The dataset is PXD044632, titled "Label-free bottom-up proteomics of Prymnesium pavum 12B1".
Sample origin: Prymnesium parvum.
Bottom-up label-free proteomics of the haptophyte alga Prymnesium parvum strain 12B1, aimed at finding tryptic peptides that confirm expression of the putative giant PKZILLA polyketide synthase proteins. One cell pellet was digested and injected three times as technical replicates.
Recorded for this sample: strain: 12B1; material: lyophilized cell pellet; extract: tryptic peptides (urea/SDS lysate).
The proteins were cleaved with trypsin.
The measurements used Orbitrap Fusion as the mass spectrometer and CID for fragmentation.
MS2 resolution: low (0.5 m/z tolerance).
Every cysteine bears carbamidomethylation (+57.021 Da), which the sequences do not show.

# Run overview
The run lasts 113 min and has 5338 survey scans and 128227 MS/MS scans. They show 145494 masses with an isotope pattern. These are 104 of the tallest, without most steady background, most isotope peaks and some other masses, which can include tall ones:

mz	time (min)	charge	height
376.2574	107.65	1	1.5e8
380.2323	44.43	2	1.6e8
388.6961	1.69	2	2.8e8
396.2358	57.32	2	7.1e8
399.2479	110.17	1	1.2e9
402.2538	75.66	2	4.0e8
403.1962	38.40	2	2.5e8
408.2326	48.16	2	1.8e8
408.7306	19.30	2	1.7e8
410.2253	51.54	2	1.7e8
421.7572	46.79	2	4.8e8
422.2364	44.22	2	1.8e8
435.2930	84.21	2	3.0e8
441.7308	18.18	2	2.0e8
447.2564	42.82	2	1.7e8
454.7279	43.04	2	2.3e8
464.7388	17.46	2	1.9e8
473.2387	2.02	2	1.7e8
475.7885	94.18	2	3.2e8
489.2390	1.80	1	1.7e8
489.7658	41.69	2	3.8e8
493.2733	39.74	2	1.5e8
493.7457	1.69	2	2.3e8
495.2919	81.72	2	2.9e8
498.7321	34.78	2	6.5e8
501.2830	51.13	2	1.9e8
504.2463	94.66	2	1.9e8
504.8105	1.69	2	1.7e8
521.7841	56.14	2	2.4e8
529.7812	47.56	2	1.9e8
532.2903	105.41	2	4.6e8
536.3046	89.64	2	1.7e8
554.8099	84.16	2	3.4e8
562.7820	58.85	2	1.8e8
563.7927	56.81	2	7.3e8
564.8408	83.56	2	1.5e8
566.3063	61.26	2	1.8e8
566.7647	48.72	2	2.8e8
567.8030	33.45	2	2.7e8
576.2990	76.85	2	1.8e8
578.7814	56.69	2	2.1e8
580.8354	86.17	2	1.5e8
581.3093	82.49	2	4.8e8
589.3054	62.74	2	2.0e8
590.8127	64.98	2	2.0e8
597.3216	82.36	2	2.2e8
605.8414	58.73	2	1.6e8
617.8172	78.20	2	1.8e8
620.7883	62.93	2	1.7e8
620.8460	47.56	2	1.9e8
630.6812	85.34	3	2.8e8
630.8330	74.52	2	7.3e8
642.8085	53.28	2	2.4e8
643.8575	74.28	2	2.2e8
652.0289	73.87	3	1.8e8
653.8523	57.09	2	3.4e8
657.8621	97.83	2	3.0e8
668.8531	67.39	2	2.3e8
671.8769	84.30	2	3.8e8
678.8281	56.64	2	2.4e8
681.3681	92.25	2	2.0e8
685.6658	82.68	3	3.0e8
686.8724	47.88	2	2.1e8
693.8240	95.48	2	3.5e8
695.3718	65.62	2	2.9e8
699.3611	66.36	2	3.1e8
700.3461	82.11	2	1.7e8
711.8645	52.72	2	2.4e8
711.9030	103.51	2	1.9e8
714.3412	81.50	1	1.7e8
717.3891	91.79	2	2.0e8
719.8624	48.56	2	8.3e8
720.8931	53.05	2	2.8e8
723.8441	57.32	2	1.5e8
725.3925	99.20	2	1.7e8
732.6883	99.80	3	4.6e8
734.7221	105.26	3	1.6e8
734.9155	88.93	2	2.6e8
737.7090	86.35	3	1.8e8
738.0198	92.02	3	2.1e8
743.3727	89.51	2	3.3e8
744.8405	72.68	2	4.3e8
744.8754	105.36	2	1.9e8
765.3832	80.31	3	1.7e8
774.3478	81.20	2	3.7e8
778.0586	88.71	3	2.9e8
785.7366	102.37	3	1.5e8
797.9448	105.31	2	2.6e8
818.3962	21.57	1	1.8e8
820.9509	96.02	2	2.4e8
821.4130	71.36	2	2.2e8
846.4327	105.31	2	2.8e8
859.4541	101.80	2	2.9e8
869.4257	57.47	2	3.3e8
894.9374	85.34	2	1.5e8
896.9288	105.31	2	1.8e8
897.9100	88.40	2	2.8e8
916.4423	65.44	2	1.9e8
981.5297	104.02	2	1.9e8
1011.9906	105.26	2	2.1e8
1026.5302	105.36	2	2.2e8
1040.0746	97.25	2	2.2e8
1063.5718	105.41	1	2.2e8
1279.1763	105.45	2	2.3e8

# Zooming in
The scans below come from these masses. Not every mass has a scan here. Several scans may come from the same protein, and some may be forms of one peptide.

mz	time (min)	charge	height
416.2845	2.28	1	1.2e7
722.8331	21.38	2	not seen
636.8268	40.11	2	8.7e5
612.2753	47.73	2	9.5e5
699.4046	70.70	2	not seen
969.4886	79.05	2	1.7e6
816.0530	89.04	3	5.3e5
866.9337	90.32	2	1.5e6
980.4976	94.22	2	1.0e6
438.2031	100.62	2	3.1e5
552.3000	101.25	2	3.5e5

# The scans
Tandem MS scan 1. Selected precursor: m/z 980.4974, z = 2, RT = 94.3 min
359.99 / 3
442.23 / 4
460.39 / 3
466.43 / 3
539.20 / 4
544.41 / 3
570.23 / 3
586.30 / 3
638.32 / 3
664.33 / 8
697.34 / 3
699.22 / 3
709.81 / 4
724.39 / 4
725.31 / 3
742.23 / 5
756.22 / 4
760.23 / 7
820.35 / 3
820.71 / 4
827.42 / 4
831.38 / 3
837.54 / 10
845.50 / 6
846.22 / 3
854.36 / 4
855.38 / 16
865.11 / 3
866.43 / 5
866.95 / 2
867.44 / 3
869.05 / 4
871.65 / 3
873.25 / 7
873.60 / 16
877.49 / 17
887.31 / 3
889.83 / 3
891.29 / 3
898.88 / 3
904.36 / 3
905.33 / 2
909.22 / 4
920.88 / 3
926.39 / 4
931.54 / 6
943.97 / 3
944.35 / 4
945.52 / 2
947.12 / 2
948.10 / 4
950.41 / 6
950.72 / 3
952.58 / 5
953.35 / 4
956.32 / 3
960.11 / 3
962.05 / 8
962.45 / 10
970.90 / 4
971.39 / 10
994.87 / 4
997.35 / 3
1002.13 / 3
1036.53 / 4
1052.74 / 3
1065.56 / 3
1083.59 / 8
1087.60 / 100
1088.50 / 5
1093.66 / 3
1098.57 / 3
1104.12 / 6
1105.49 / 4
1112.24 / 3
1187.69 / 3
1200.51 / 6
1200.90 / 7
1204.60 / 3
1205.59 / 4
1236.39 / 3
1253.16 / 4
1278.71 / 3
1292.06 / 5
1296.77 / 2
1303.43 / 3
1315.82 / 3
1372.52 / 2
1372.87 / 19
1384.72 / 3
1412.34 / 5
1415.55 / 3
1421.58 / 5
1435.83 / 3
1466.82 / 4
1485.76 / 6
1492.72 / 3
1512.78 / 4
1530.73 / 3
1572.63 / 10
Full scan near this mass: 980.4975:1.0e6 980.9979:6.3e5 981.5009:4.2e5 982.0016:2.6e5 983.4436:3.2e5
Top hit: SSGGVSLGDIPLGGVDTSVSR [0.99]
From: Phosphatidate phosphatase APP1 catalytic domain-containing protein (AB1Y20_015624, A0AB34K0Y5)
Annotated peaks: 570.23 is b7-H2O+, 664.33 is y6+, 760.23 is b9+, 820.35 is y8+, 855.38 is b10-H2O+, 873.60 is b10+, 877.49 is y9+, 952.58 is b11-H2O+, 971.39 is p-H2O++, 1065.56 is b12-H2O+, 1083.59 is b12+, 1087.60 is y11+, 1088.50 is y11+ iso1, 1278.71 is b15-H2O+, 1296.77 is b15+, 1315.82 is y13+, 1372.87 is y14+, 1485.76 is y15+, 1512.78 is b17+, 1572.63 is y16+

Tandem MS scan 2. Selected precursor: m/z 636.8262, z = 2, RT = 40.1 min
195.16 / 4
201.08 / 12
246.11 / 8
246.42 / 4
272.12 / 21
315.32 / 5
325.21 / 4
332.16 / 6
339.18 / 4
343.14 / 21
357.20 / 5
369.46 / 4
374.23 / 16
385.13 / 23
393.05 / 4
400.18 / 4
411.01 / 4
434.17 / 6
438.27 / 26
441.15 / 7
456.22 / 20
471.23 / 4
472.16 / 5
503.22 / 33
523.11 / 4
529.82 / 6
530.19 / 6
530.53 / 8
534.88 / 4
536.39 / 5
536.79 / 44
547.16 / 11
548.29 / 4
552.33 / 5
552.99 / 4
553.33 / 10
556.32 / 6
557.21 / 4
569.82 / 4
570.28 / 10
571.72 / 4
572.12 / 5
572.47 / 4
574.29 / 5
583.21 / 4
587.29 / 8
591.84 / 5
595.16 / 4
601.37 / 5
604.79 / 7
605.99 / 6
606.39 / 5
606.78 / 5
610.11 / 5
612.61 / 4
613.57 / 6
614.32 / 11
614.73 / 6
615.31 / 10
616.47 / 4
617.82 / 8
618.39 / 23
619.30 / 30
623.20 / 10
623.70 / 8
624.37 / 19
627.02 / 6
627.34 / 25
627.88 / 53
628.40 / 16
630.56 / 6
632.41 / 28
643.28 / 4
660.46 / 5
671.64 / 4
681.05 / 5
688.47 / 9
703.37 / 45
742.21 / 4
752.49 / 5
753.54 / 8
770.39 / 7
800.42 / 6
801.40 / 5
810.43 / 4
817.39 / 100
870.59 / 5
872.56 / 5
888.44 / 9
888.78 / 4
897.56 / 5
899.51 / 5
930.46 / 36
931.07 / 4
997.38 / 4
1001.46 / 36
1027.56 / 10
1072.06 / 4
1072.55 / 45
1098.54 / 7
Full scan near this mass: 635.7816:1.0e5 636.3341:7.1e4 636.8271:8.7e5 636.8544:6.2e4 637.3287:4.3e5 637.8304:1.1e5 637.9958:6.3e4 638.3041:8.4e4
Top hit: TVAALNAEEQAR [0.99]
From: Uncharacterized protein (AB1Y20_000348, A0AB34K4G0)
Annotated peaks: 201.08 is b2+, 246.11 is y2+, 272.12 is b3+, 325.21 is b4-H2O+, 343.14 is b4+, 357.20 is y3-NH3+, 374.23 is y3+, 438.27 is b5-H2O+, 456.22 is b5+, 503.22 is y4+, 536.79 is y10++, 552.33 is b6-H2O+, 553.33 is b6-NH3+, 570.28 is b6+, 614.32 is y5-H2O+, 624.37 is b7-NH3+, 627.88 is p-H2O++, 632.41 is y5+, 703.37 is y6+, 752.49 is b8-H2O+, 770.39 is b8+, 817.39 is y7+, 899.51 is b9+, 930.46 is y8+, 1001.46 is y9+, 1027.56 is b10+, 1072.55 is y10+, 1098.54 is b11+

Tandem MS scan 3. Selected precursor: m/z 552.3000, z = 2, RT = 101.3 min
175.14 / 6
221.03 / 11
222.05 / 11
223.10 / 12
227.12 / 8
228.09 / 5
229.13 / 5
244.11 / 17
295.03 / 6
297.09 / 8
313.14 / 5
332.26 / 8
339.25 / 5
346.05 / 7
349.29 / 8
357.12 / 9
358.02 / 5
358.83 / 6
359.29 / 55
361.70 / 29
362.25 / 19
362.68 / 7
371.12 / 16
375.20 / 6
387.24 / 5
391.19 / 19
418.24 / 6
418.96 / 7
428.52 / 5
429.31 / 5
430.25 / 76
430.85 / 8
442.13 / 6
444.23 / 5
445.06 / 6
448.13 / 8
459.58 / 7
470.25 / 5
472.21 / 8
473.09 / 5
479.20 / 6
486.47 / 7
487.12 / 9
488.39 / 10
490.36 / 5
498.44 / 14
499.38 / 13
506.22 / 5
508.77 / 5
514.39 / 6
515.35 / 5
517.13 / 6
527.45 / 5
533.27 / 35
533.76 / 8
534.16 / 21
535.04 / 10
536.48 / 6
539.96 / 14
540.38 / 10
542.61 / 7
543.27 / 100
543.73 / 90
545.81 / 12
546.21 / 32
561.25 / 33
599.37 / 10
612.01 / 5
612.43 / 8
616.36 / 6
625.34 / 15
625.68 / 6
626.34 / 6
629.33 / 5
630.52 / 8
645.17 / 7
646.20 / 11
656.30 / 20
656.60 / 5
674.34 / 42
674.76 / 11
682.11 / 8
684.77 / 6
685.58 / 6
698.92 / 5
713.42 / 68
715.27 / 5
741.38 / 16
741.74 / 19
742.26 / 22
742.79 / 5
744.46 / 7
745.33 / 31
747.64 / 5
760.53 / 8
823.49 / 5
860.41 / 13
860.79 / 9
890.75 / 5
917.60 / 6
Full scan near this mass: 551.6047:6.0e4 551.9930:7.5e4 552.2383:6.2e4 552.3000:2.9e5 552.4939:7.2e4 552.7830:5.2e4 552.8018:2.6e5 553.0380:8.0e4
Top hit: WGFGLLAPSR [0.99]
From: Fluoride ion transporter CrcB (AB1Y20_022551, A0AB34JGK8)
Annotated peaks: 175.14 is y1+, 244.11 is b2+, 359.29 is y3+, 391.19 is b3+, 430.25 is y4+, 448.13 is b4+, 543.73 is p-H2O++, 561.25 is b5+, 656.30 is y6+ or b6-H2O+, 674.34 is b6+, 713.42 is y7+, 745.33 is b7+, 860.41 is y8+, 917.60 is y9+

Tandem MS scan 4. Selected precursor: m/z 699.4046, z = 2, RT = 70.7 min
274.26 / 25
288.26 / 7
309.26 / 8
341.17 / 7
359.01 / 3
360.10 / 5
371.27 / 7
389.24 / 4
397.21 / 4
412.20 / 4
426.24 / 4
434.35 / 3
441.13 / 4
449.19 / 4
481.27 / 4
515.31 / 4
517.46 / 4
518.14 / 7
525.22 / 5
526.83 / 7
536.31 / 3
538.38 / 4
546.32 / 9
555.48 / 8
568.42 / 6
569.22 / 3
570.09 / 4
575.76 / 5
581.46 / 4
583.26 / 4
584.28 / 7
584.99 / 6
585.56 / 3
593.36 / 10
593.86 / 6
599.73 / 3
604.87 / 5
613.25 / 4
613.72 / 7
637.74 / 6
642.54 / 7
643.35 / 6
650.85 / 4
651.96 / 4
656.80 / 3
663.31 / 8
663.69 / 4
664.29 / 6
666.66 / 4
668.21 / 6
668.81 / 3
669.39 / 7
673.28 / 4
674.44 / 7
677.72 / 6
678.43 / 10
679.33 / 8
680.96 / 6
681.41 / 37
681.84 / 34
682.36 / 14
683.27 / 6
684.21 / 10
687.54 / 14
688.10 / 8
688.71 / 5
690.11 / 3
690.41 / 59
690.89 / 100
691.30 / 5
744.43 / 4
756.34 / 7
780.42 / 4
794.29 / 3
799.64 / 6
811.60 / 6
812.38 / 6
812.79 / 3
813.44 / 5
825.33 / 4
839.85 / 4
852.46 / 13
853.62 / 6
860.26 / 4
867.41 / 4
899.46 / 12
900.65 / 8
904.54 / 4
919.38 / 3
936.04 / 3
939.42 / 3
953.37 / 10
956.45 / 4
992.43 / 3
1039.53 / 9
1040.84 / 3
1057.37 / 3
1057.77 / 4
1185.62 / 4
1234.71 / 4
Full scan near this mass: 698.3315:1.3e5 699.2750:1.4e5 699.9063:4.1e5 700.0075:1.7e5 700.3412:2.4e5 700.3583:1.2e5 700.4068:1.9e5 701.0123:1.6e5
Top hit: LVQGTSIGSPVALR [0.99]
From: Tyrosine-protein kinase ephrin type A/B receptor-like domain-containing protein (AB1Y20_000854, A0AB34K6J3)
Annotated peaks: 288.26 is y2+, 481.27 is b5-H2O+, 593.36 is y12++, 681.41 is b7-H2O+ or y7-H2O+, 690.41 is p-H2O++, 756.34 is b8+, 812.38 is y8+, 825.33 is b9-H2O+, 899.46 is y9+, 900.65 is y9+ iso1, 1039.53 is b11+, 1185.62 is y12+

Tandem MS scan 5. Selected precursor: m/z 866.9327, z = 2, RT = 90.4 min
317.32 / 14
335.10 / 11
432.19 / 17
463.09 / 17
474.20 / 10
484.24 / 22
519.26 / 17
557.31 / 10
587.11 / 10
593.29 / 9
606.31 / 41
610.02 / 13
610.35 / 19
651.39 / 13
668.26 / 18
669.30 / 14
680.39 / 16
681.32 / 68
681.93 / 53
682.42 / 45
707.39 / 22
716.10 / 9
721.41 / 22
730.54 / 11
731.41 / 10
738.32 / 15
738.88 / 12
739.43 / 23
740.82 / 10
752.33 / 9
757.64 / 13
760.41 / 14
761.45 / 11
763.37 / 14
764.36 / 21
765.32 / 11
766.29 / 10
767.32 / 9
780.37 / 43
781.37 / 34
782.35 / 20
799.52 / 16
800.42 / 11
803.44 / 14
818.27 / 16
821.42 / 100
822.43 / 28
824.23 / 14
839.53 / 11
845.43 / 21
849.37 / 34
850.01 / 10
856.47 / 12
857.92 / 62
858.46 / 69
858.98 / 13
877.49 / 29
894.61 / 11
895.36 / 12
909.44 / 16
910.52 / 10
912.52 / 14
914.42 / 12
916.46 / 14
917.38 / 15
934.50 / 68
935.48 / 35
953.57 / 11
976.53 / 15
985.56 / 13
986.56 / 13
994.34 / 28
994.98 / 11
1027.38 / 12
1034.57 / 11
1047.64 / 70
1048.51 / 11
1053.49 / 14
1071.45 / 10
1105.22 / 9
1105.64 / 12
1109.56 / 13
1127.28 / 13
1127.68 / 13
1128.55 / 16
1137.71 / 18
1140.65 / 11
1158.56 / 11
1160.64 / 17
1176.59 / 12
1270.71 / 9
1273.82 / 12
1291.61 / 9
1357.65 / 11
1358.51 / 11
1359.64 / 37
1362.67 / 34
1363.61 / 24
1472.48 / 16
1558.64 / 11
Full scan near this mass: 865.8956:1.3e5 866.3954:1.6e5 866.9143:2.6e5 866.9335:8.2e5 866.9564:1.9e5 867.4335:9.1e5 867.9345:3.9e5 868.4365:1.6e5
Top hit: LSLENELLNTSSDAAR [0.99]
From: FERM domain-containing protein (AB1Y20_016927, A0AB34ICC0)
Annotated peaks: 317.32 is y3+, 432.19 is y4+, 519.26 is y5+, 557.31 is b5+, 606.31 is y6+, 668.26 is b6-H2O+, 707.39 is y7+, 799.52 is b7+, 803.44 is y8-H2O+, 821.42 is y8+, 822.43 is y8+ iso1, 857.92 is p-H2O++, 894.61 is b8-H2O+, 912.52 is b8+, 916.46 is y9-H2O+, 934.50 is y9+, 935.48 is y9+ iso1, 1047.64 is y10+, 1048.51 is y10+ iso1, 1109.56 is b10-H2O+, 1127.68 is b10+, 1176.59 is y11+

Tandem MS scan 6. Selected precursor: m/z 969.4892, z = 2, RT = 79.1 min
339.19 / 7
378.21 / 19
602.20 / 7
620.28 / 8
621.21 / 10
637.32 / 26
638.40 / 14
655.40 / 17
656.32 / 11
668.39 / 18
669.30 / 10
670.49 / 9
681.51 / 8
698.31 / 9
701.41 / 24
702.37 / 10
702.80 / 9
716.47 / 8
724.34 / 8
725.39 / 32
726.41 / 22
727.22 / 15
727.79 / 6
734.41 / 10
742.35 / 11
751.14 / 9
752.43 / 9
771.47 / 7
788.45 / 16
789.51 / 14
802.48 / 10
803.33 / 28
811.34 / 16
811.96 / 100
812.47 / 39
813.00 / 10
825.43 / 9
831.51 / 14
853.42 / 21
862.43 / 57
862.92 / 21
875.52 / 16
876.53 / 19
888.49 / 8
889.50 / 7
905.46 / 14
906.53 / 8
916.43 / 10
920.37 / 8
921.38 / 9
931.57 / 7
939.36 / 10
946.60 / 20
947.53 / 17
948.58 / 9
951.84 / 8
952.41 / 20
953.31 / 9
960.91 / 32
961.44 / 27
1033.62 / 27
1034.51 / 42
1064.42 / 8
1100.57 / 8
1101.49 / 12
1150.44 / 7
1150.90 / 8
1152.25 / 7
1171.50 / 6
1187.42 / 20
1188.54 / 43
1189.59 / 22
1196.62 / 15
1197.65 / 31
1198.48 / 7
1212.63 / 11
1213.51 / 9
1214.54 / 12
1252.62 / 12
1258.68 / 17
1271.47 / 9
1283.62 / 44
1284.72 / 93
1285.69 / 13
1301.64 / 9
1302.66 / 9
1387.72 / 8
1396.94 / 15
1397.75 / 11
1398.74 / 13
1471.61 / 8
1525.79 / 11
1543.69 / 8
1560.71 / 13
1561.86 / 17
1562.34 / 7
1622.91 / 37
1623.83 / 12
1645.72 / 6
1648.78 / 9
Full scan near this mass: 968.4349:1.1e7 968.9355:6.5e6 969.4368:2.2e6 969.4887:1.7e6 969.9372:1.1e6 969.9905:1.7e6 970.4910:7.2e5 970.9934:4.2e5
Top hit: SQTPQISYSASSPLLSSGK [0.99]
From: G-protein coupled receptors family 3 profile domain-containing protein (AB1Y20_019738, A0AB34JVB2)
Annotated peaks: 378.21 is y4+, 637.32 is b6-H2O+, 655.40 is b6+, 701.41 is y7+, 702.37 is y7+ iso1, 724.34 is b7-H2O+, 725.39 is b7-NH3+, 742.35 is b7+, 771.47 is y8-NH3+, 788.45 is y8+, 862.43 is y17++, 875.52 is y9+, 888.49 is b8-NH3+, 905.46 is b8+, 906.53 is b8+ iso1, 946.60 is y10+, 960.91 is p-H2O++, 1033.62 is y11+, 1150.44 is b11+, 1196.62 is y12+, 1283.62 is y13+, 1543.69 is b15-NH3+, 1560.71 is b15+

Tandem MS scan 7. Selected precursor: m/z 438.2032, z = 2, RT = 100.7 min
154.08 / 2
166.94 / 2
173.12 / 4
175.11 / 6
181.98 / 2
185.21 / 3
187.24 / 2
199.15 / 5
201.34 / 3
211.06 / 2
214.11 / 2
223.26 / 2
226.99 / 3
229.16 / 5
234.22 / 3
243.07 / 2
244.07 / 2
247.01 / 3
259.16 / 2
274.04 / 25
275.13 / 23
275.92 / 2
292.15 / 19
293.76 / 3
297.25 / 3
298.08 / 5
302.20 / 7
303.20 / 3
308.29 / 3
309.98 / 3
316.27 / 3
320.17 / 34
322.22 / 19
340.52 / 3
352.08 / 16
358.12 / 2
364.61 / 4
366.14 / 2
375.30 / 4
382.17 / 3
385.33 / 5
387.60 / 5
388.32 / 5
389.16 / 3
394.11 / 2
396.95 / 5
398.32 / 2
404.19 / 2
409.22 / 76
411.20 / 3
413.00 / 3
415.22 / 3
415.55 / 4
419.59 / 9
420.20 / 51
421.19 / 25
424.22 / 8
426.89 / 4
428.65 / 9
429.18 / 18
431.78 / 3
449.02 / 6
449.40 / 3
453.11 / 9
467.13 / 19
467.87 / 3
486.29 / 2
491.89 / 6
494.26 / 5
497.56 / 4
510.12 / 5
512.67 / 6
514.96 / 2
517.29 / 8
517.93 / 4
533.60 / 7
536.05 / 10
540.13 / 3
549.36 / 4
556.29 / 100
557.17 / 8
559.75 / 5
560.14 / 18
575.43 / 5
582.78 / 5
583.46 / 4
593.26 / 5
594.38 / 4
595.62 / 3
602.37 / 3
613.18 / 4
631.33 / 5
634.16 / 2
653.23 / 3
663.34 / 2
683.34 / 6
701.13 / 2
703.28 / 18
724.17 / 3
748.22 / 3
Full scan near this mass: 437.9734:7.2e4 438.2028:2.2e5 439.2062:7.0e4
Top hit: not identified

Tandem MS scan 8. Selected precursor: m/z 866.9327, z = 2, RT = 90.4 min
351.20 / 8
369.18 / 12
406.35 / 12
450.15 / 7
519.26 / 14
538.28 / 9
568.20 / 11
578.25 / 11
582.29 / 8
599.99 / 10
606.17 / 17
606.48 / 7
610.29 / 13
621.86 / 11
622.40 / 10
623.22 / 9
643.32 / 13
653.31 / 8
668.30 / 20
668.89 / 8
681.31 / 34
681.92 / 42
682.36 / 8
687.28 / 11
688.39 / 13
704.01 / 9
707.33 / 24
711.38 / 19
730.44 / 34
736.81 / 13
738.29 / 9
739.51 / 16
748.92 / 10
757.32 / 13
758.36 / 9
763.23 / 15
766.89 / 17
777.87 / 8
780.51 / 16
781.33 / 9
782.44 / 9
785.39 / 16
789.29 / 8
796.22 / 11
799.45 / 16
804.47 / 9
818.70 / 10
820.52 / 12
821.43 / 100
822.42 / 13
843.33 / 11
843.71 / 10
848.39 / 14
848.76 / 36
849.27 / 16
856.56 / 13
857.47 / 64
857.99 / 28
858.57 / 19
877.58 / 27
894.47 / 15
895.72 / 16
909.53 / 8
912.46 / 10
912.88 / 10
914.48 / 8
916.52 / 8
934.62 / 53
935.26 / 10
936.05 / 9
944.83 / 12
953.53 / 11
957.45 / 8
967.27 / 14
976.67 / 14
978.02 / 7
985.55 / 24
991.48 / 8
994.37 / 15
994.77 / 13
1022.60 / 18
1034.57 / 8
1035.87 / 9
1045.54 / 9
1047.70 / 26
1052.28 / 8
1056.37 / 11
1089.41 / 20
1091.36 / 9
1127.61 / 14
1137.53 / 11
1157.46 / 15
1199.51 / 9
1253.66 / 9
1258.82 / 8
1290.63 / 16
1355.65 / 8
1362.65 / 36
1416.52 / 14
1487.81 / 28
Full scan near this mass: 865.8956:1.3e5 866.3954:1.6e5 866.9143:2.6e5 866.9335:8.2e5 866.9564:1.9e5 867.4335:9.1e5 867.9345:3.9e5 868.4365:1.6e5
The same precursor as scan 5 and at about the same time. Shared peaks include scan 5's b8+, b10+, y5+, y6+, y7+, y8+, y9+ and y10+.
Top hit: LSLENELLNTSSDAAR [0.99]
From: FERM domain-containing protein (AB1Y20_016927, A0AB34ICC0)
Annotated peaks: 519.26 is y5+, 606.17 is y6+, 668.30 is b6-H2O+, 707.33 is y7+, 766.89 is y14++, 782.44 is b7-NH3+, 799.45 is b7+, 821.43 is y8+, 822.42 is y8+ iso1, 857.47 is p-H2O++, 894.47 is b8-H2O+, 912.46 is b8+, 916.52 is y9-H2O+, 934.62 is y9+, 1047.70 is y10+, 1127.61 is b10+, 1290.63 is y12+, 1487.81 is b14+

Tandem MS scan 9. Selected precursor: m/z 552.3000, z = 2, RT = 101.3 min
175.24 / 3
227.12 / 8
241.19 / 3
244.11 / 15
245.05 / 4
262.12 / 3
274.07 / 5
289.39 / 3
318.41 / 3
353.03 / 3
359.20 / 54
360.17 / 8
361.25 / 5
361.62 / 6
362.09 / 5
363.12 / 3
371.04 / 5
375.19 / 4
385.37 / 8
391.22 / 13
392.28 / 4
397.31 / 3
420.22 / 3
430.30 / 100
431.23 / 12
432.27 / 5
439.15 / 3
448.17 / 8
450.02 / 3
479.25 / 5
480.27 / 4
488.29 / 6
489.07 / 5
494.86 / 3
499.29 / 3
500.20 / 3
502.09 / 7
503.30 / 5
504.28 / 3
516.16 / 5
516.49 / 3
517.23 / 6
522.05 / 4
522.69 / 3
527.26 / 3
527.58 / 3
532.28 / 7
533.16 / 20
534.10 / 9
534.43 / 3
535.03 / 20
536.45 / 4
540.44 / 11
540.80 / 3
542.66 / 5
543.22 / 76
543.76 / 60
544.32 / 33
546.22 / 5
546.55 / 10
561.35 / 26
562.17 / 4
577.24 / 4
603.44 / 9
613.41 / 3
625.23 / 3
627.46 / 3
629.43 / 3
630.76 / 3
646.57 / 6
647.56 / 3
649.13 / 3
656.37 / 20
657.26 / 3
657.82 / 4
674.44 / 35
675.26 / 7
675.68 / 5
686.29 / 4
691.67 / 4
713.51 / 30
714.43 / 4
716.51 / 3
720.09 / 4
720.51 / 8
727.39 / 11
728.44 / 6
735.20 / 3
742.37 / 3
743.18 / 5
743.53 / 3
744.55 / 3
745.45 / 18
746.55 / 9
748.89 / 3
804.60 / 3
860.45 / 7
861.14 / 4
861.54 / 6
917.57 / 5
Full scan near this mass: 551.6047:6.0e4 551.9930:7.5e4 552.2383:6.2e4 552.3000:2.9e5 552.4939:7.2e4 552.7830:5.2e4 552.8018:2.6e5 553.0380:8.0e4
The same precursor as scan 3 and at about the same time. Shared peaks include scan 3's b6+, b7+, y1+, y3+, y4+, y7+, y8+ and y9+.
Top hit: WGFGLLAPSR [0.99]
From: Fluoride ion transporter CrcB (AB1Y20_022551, A0AB34JGK8)
Annotated peaks: 175.24 is y1+, 244.11 is b2+, 262.12 is y2+, 359.20 is y3+, 360.17 is y3+ iso1, 391.22 is b3+, 392.28 is b3+ iso1, 420.22 is a4+, 430.30 is y4+, 431.23 is y4+ iso1, 448.17 is b4+, 543.76 is p-H2O++, 561.35 is b5+, 562.17 is b5+ iso1, 656.37 is y6+ or b6-H2O+, 674.44 is b6+, 675.26 is b6+ iso1, 713.51 is y7+, 714.43 is y7+ iso1, 727.39 is b7-H2O+, 728.44 is b7-H2O+ iso1, 745.45 is b7+, 746.55 is b7+ iso1, 860.45 is y8+, 917.57 is y9+

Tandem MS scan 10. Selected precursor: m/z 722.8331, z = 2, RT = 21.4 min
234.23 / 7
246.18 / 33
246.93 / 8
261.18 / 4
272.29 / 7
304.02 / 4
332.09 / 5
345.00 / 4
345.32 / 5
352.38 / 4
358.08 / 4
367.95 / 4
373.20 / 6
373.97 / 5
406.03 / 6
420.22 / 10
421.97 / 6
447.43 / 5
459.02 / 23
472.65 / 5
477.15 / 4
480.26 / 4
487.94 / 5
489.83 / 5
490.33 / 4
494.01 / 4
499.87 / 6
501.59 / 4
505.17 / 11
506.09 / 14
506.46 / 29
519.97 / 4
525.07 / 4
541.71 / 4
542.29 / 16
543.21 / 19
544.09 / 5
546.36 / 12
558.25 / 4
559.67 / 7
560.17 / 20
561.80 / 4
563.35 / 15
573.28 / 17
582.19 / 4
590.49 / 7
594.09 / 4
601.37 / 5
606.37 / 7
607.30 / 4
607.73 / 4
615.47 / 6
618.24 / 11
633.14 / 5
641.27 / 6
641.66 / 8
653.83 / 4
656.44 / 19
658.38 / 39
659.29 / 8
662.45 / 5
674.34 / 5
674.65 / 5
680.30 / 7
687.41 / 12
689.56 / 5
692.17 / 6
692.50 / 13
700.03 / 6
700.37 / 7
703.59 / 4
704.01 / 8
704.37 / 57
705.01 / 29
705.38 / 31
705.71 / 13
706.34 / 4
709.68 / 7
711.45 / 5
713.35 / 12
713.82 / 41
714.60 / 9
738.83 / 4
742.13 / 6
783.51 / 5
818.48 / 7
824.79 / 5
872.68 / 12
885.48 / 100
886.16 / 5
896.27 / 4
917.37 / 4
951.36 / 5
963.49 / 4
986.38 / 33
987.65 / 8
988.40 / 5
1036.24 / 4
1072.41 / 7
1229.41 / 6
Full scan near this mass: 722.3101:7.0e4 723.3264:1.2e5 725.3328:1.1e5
Top hit: SQNETPSQAETPR [0.99]
From: FERM domain-containing protein (AB1Y20_016927, A0AB34ICC0)
Annotated peaks: 272.29 is y2+, 373.20 is y3+, 459.02 is b4+, 542.29 is b5-H2O+, 543.21 is b5-NH3+, 544.09 is b5-NH3+ iso1, 560.17 is b5+, 573.28 is y5+, 713.82 is p-H2O++, 885.48 is y8+, 986.38 is y9+, 1072.41 is b10+

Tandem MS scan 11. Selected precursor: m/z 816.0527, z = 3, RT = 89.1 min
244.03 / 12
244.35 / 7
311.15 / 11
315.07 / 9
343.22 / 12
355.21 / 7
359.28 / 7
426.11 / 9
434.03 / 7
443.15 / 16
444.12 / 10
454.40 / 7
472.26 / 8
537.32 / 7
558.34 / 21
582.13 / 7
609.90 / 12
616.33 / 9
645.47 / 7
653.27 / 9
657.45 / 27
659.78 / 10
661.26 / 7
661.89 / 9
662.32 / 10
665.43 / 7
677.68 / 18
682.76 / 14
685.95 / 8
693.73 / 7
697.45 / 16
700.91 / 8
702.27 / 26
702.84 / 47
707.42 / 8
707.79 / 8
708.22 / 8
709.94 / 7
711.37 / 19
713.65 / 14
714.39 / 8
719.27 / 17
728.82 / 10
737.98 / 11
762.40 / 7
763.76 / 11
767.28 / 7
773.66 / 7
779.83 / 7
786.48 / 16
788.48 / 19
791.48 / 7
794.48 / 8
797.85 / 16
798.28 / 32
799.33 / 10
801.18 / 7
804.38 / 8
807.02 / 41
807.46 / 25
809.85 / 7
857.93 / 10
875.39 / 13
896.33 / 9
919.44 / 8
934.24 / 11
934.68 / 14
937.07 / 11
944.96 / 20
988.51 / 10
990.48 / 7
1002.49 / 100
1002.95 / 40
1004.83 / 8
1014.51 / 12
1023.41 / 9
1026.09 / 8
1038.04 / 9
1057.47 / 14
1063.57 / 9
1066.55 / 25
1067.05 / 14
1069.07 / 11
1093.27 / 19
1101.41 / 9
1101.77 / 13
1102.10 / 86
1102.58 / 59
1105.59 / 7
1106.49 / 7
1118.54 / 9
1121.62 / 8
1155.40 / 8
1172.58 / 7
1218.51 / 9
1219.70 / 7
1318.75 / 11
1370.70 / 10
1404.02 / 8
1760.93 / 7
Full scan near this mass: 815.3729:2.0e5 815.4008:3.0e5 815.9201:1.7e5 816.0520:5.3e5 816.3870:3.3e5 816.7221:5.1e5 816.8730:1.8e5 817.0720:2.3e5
Top hit: DQAGAPISGVDKDAMDSMVSQVPK [0.99]
From: G-protein coupled receptors family 3 profile domain-containing protein (AB1Y20_019738, A0AB34JVB2)
Annotated peaks: 244.03 is b2+ or y2+, 315.07 is b3+, 343.22 is y3+, 355.21 is b4-NH3+, 426.11 is b5-NH3+, 443.15 is b5+, 454.40 is y4-NH3+, 558.34 is y5+, 645.47 is y12-H2O++, 653.27 is b7+, 657.45 is y6+, 728.82 is b15++, 786.48 is b16++, 788.48 is y7+, 875.39 is y8+, 944.96 is b19++ or y18-H2O++, 988.51 is b20++, 990.48 is y9+, 1002.49 is y19++, 1038.04 is y20++, 1066.55 is y21++, 1093.27 is b22-H2O++ or y22-H2O++, 1102.10 is y22++ or b22++

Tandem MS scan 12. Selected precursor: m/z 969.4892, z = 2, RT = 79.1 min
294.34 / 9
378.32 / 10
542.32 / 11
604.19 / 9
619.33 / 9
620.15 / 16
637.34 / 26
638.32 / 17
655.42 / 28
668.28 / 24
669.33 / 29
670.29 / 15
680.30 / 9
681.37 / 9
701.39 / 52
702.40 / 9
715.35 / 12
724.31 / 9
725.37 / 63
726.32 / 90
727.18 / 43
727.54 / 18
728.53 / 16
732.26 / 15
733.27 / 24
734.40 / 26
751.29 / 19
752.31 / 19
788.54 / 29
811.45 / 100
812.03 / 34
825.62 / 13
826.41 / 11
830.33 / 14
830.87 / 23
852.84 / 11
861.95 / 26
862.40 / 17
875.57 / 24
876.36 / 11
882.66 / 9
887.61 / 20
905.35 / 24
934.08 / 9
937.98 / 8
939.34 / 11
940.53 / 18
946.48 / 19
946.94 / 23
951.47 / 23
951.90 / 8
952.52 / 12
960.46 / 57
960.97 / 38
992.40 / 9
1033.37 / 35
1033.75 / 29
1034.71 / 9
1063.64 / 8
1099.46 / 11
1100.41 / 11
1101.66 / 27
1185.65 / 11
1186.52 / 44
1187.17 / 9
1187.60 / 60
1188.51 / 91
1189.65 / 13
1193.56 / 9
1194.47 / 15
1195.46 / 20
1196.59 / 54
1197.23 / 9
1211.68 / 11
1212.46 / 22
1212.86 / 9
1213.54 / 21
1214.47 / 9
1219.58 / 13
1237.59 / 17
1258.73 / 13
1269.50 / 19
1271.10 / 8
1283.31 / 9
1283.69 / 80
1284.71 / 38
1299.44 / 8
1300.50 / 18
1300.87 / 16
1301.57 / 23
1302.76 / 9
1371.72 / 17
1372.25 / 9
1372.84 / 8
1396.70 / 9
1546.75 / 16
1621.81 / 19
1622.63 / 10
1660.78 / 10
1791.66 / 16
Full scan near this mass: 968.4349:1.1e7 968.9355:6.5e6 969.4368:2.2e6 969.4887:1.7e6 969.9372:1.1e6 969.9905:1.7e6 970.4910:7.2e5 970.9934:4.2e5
Same precursor as scan 6 and at about the same time. Shared peaks include scan 6's y7+, y8+, y9+, y10+, y11+, y12+, y13+ and y17++.
Top hit: SQTPQISYSASSPLLSSGK [0.99]
From: G-protein coupled receptors family 3 profile domain-containing protein (AB1Y20_019738, A0AB34JVB2)
Annotated peaks: 378.32 is y4+, 542.32 is b5+, 604.19 is y6+, 637.34 is b6-H2O+, 655.42 is b6+, 701.39 is y7+, 702.40 is y7+ iso1, 724.31 is b7-H2O+, 725.37 is b7-NH3+, 788.54 is y8+, 811.45 is y16++, 861.95 is y17++, 875.57 is y9+, 905.35 is b8+, 946.48 is y10+, 960.46 is p-H2O++, 992.40 is b9+, 1033.37 is y11+, 1063.64 is b10+, 1196.59 is y12+, 1219.58 is b12-H2O+, 1237.59 is b12+, 1283.69 is y13+, 1284.71 is y13+ iso1, 1396.70 is y14+, 1621.81 is y16+, 1622.63 is y16+ iso1

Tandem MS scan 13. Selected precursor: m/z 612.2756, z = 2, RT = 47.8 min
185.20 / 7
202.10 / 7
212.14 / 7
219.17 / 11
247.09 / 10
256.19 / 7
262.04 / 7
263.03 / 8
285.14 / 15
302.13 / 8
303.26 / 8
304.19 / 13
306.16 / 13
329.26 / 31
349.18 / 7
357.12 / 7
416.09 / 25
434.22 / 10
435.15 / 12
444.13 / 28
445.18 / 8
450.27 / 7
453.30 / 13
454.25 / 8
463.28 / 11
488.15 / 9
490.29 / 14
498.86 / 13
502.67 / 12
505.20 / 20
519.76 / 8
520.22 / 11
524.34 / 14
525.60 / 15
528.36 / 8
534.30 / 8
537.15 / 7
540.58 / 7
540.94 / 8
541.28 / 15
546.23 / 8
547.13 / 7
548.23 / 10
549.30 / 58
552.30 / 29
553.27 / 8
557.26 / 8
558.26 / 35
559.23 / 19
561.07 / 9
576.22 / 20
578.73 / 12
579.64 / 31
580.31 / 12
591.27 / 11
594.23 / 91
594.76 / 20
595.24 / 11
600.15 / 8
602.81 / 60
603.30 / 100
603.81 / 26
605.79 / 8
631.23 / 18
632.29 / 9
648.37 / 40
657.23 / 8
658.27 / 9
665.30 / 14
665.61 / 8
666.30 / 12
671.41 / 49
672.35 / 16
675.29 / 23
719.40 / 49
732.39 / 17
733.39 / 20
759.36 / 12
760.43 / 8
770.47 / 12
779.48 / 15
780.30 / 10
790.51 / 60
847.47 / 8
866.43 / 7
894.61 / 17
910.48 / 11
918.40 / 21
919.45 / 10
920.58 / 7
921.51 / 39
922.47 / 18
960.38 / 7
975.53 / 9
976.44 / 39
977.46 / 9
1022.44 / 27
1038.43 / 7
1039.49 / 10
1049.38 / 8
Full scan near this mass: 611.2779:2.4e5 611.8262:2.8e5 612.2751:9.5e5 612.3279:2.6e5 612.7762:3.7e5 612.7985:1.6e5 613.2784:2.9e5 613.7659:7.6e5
Top hit: NSTMAAVNEMR [0.99]
From: G-protein coupled receptors family 3 profile domain-containing protein (AB1Y20_019738, A0AB34JVB2)
Annotated peaks: 185.20 is b2-NH3+, 202.10 is b2+, 285.14 is b3-H2O+, 303.26 is b3+, 306.16 is y2+, 416.09 is b4-H2O+, 434.22 is b4+, 435.15 is y3+, 505.20 is b5+, 549.30 is y4+, 558.26 is b6-H2O+, 576.22 is b6+, 603.30 is p-H2O++, 648.37 is y5+, 657.23 is b7-H2O+, 658.27 is b7-NH3+, 675.29 is b7+, 719.40 is y6+, 790.51 is y7+, 918.40 is b9+, 919.45 is b9+ iso1, 921.51 is y8+, 922.47 is y8+ iso1, 1022.44 is y9+, 1049.38 is b10+

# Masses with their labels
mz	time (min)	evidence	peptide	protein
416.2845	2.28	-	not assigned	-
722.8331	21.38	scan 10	SQNETPSQAETPR	FERM domain-containing protein (A0AB34ICC0)
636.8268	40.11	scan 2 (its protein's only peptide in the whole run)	TVAALNAEEQAR	Uncharacterized protein (A0AB34K4G0) (rests on one peptide)
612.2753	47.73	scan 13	NSTMAAVNEMR	G-protein coupled receptors family 3 profile domain-containing protein (A0AB34JVB2)
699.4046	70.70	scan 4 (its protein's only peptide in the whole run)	LVQGTSIGSPVALR	Tyrosine-protein kinase ephrin type A/B receptor-like domain-containing protein (A0AB34K6J3) (rests on one peptide)
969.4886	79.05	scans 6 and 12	SQTPQISYSASSPLLSSGK	G-protein coupled receptors family 3 profile domain-containing protein (A0AB34JVB2)
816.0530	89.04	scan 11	DQAGAPISGVDKDAMDSMVSQVPK	G-protein coupled receptors family 3 profile domain-containing protein (A0AB34JVB2)
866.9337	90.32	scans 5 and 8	LSLENELLNTSSDAAR	FERM domain-containing protein (A0AB34ICC0)
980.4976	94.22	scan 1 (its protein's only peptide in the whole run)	SSGGVSLGDIPLGGVDTSVSR	Phosphatidate phosphatase APP1 catalytic domain-containing protein (A0AB34K0Y5) (rests on one peptide)
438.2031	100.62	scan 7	not assigned	-
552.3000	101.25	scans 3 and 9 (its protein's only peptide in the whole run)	WGFGLLAPSR	Fluoride ion transporter CrcB (A0AB34JGK8) (rests on one peptide)

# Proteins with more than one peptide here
- Scans 5, 8 and 10: 2 peptides of FERM domain-containing protein (AB1Y20_016927, A0AB34ICC0). These scans cover residues 233-245 and 1144-1159 of its 1290 residues.
- Scans 6, 11, 12 and 13: 3 peptides of G-protein coupled receptors family 3 profile domain-containing protein (AB1Y20_019738, A0AB34JVB2). These scans cover residues 121-139, 783-793 and 912-935 of its 944 residues.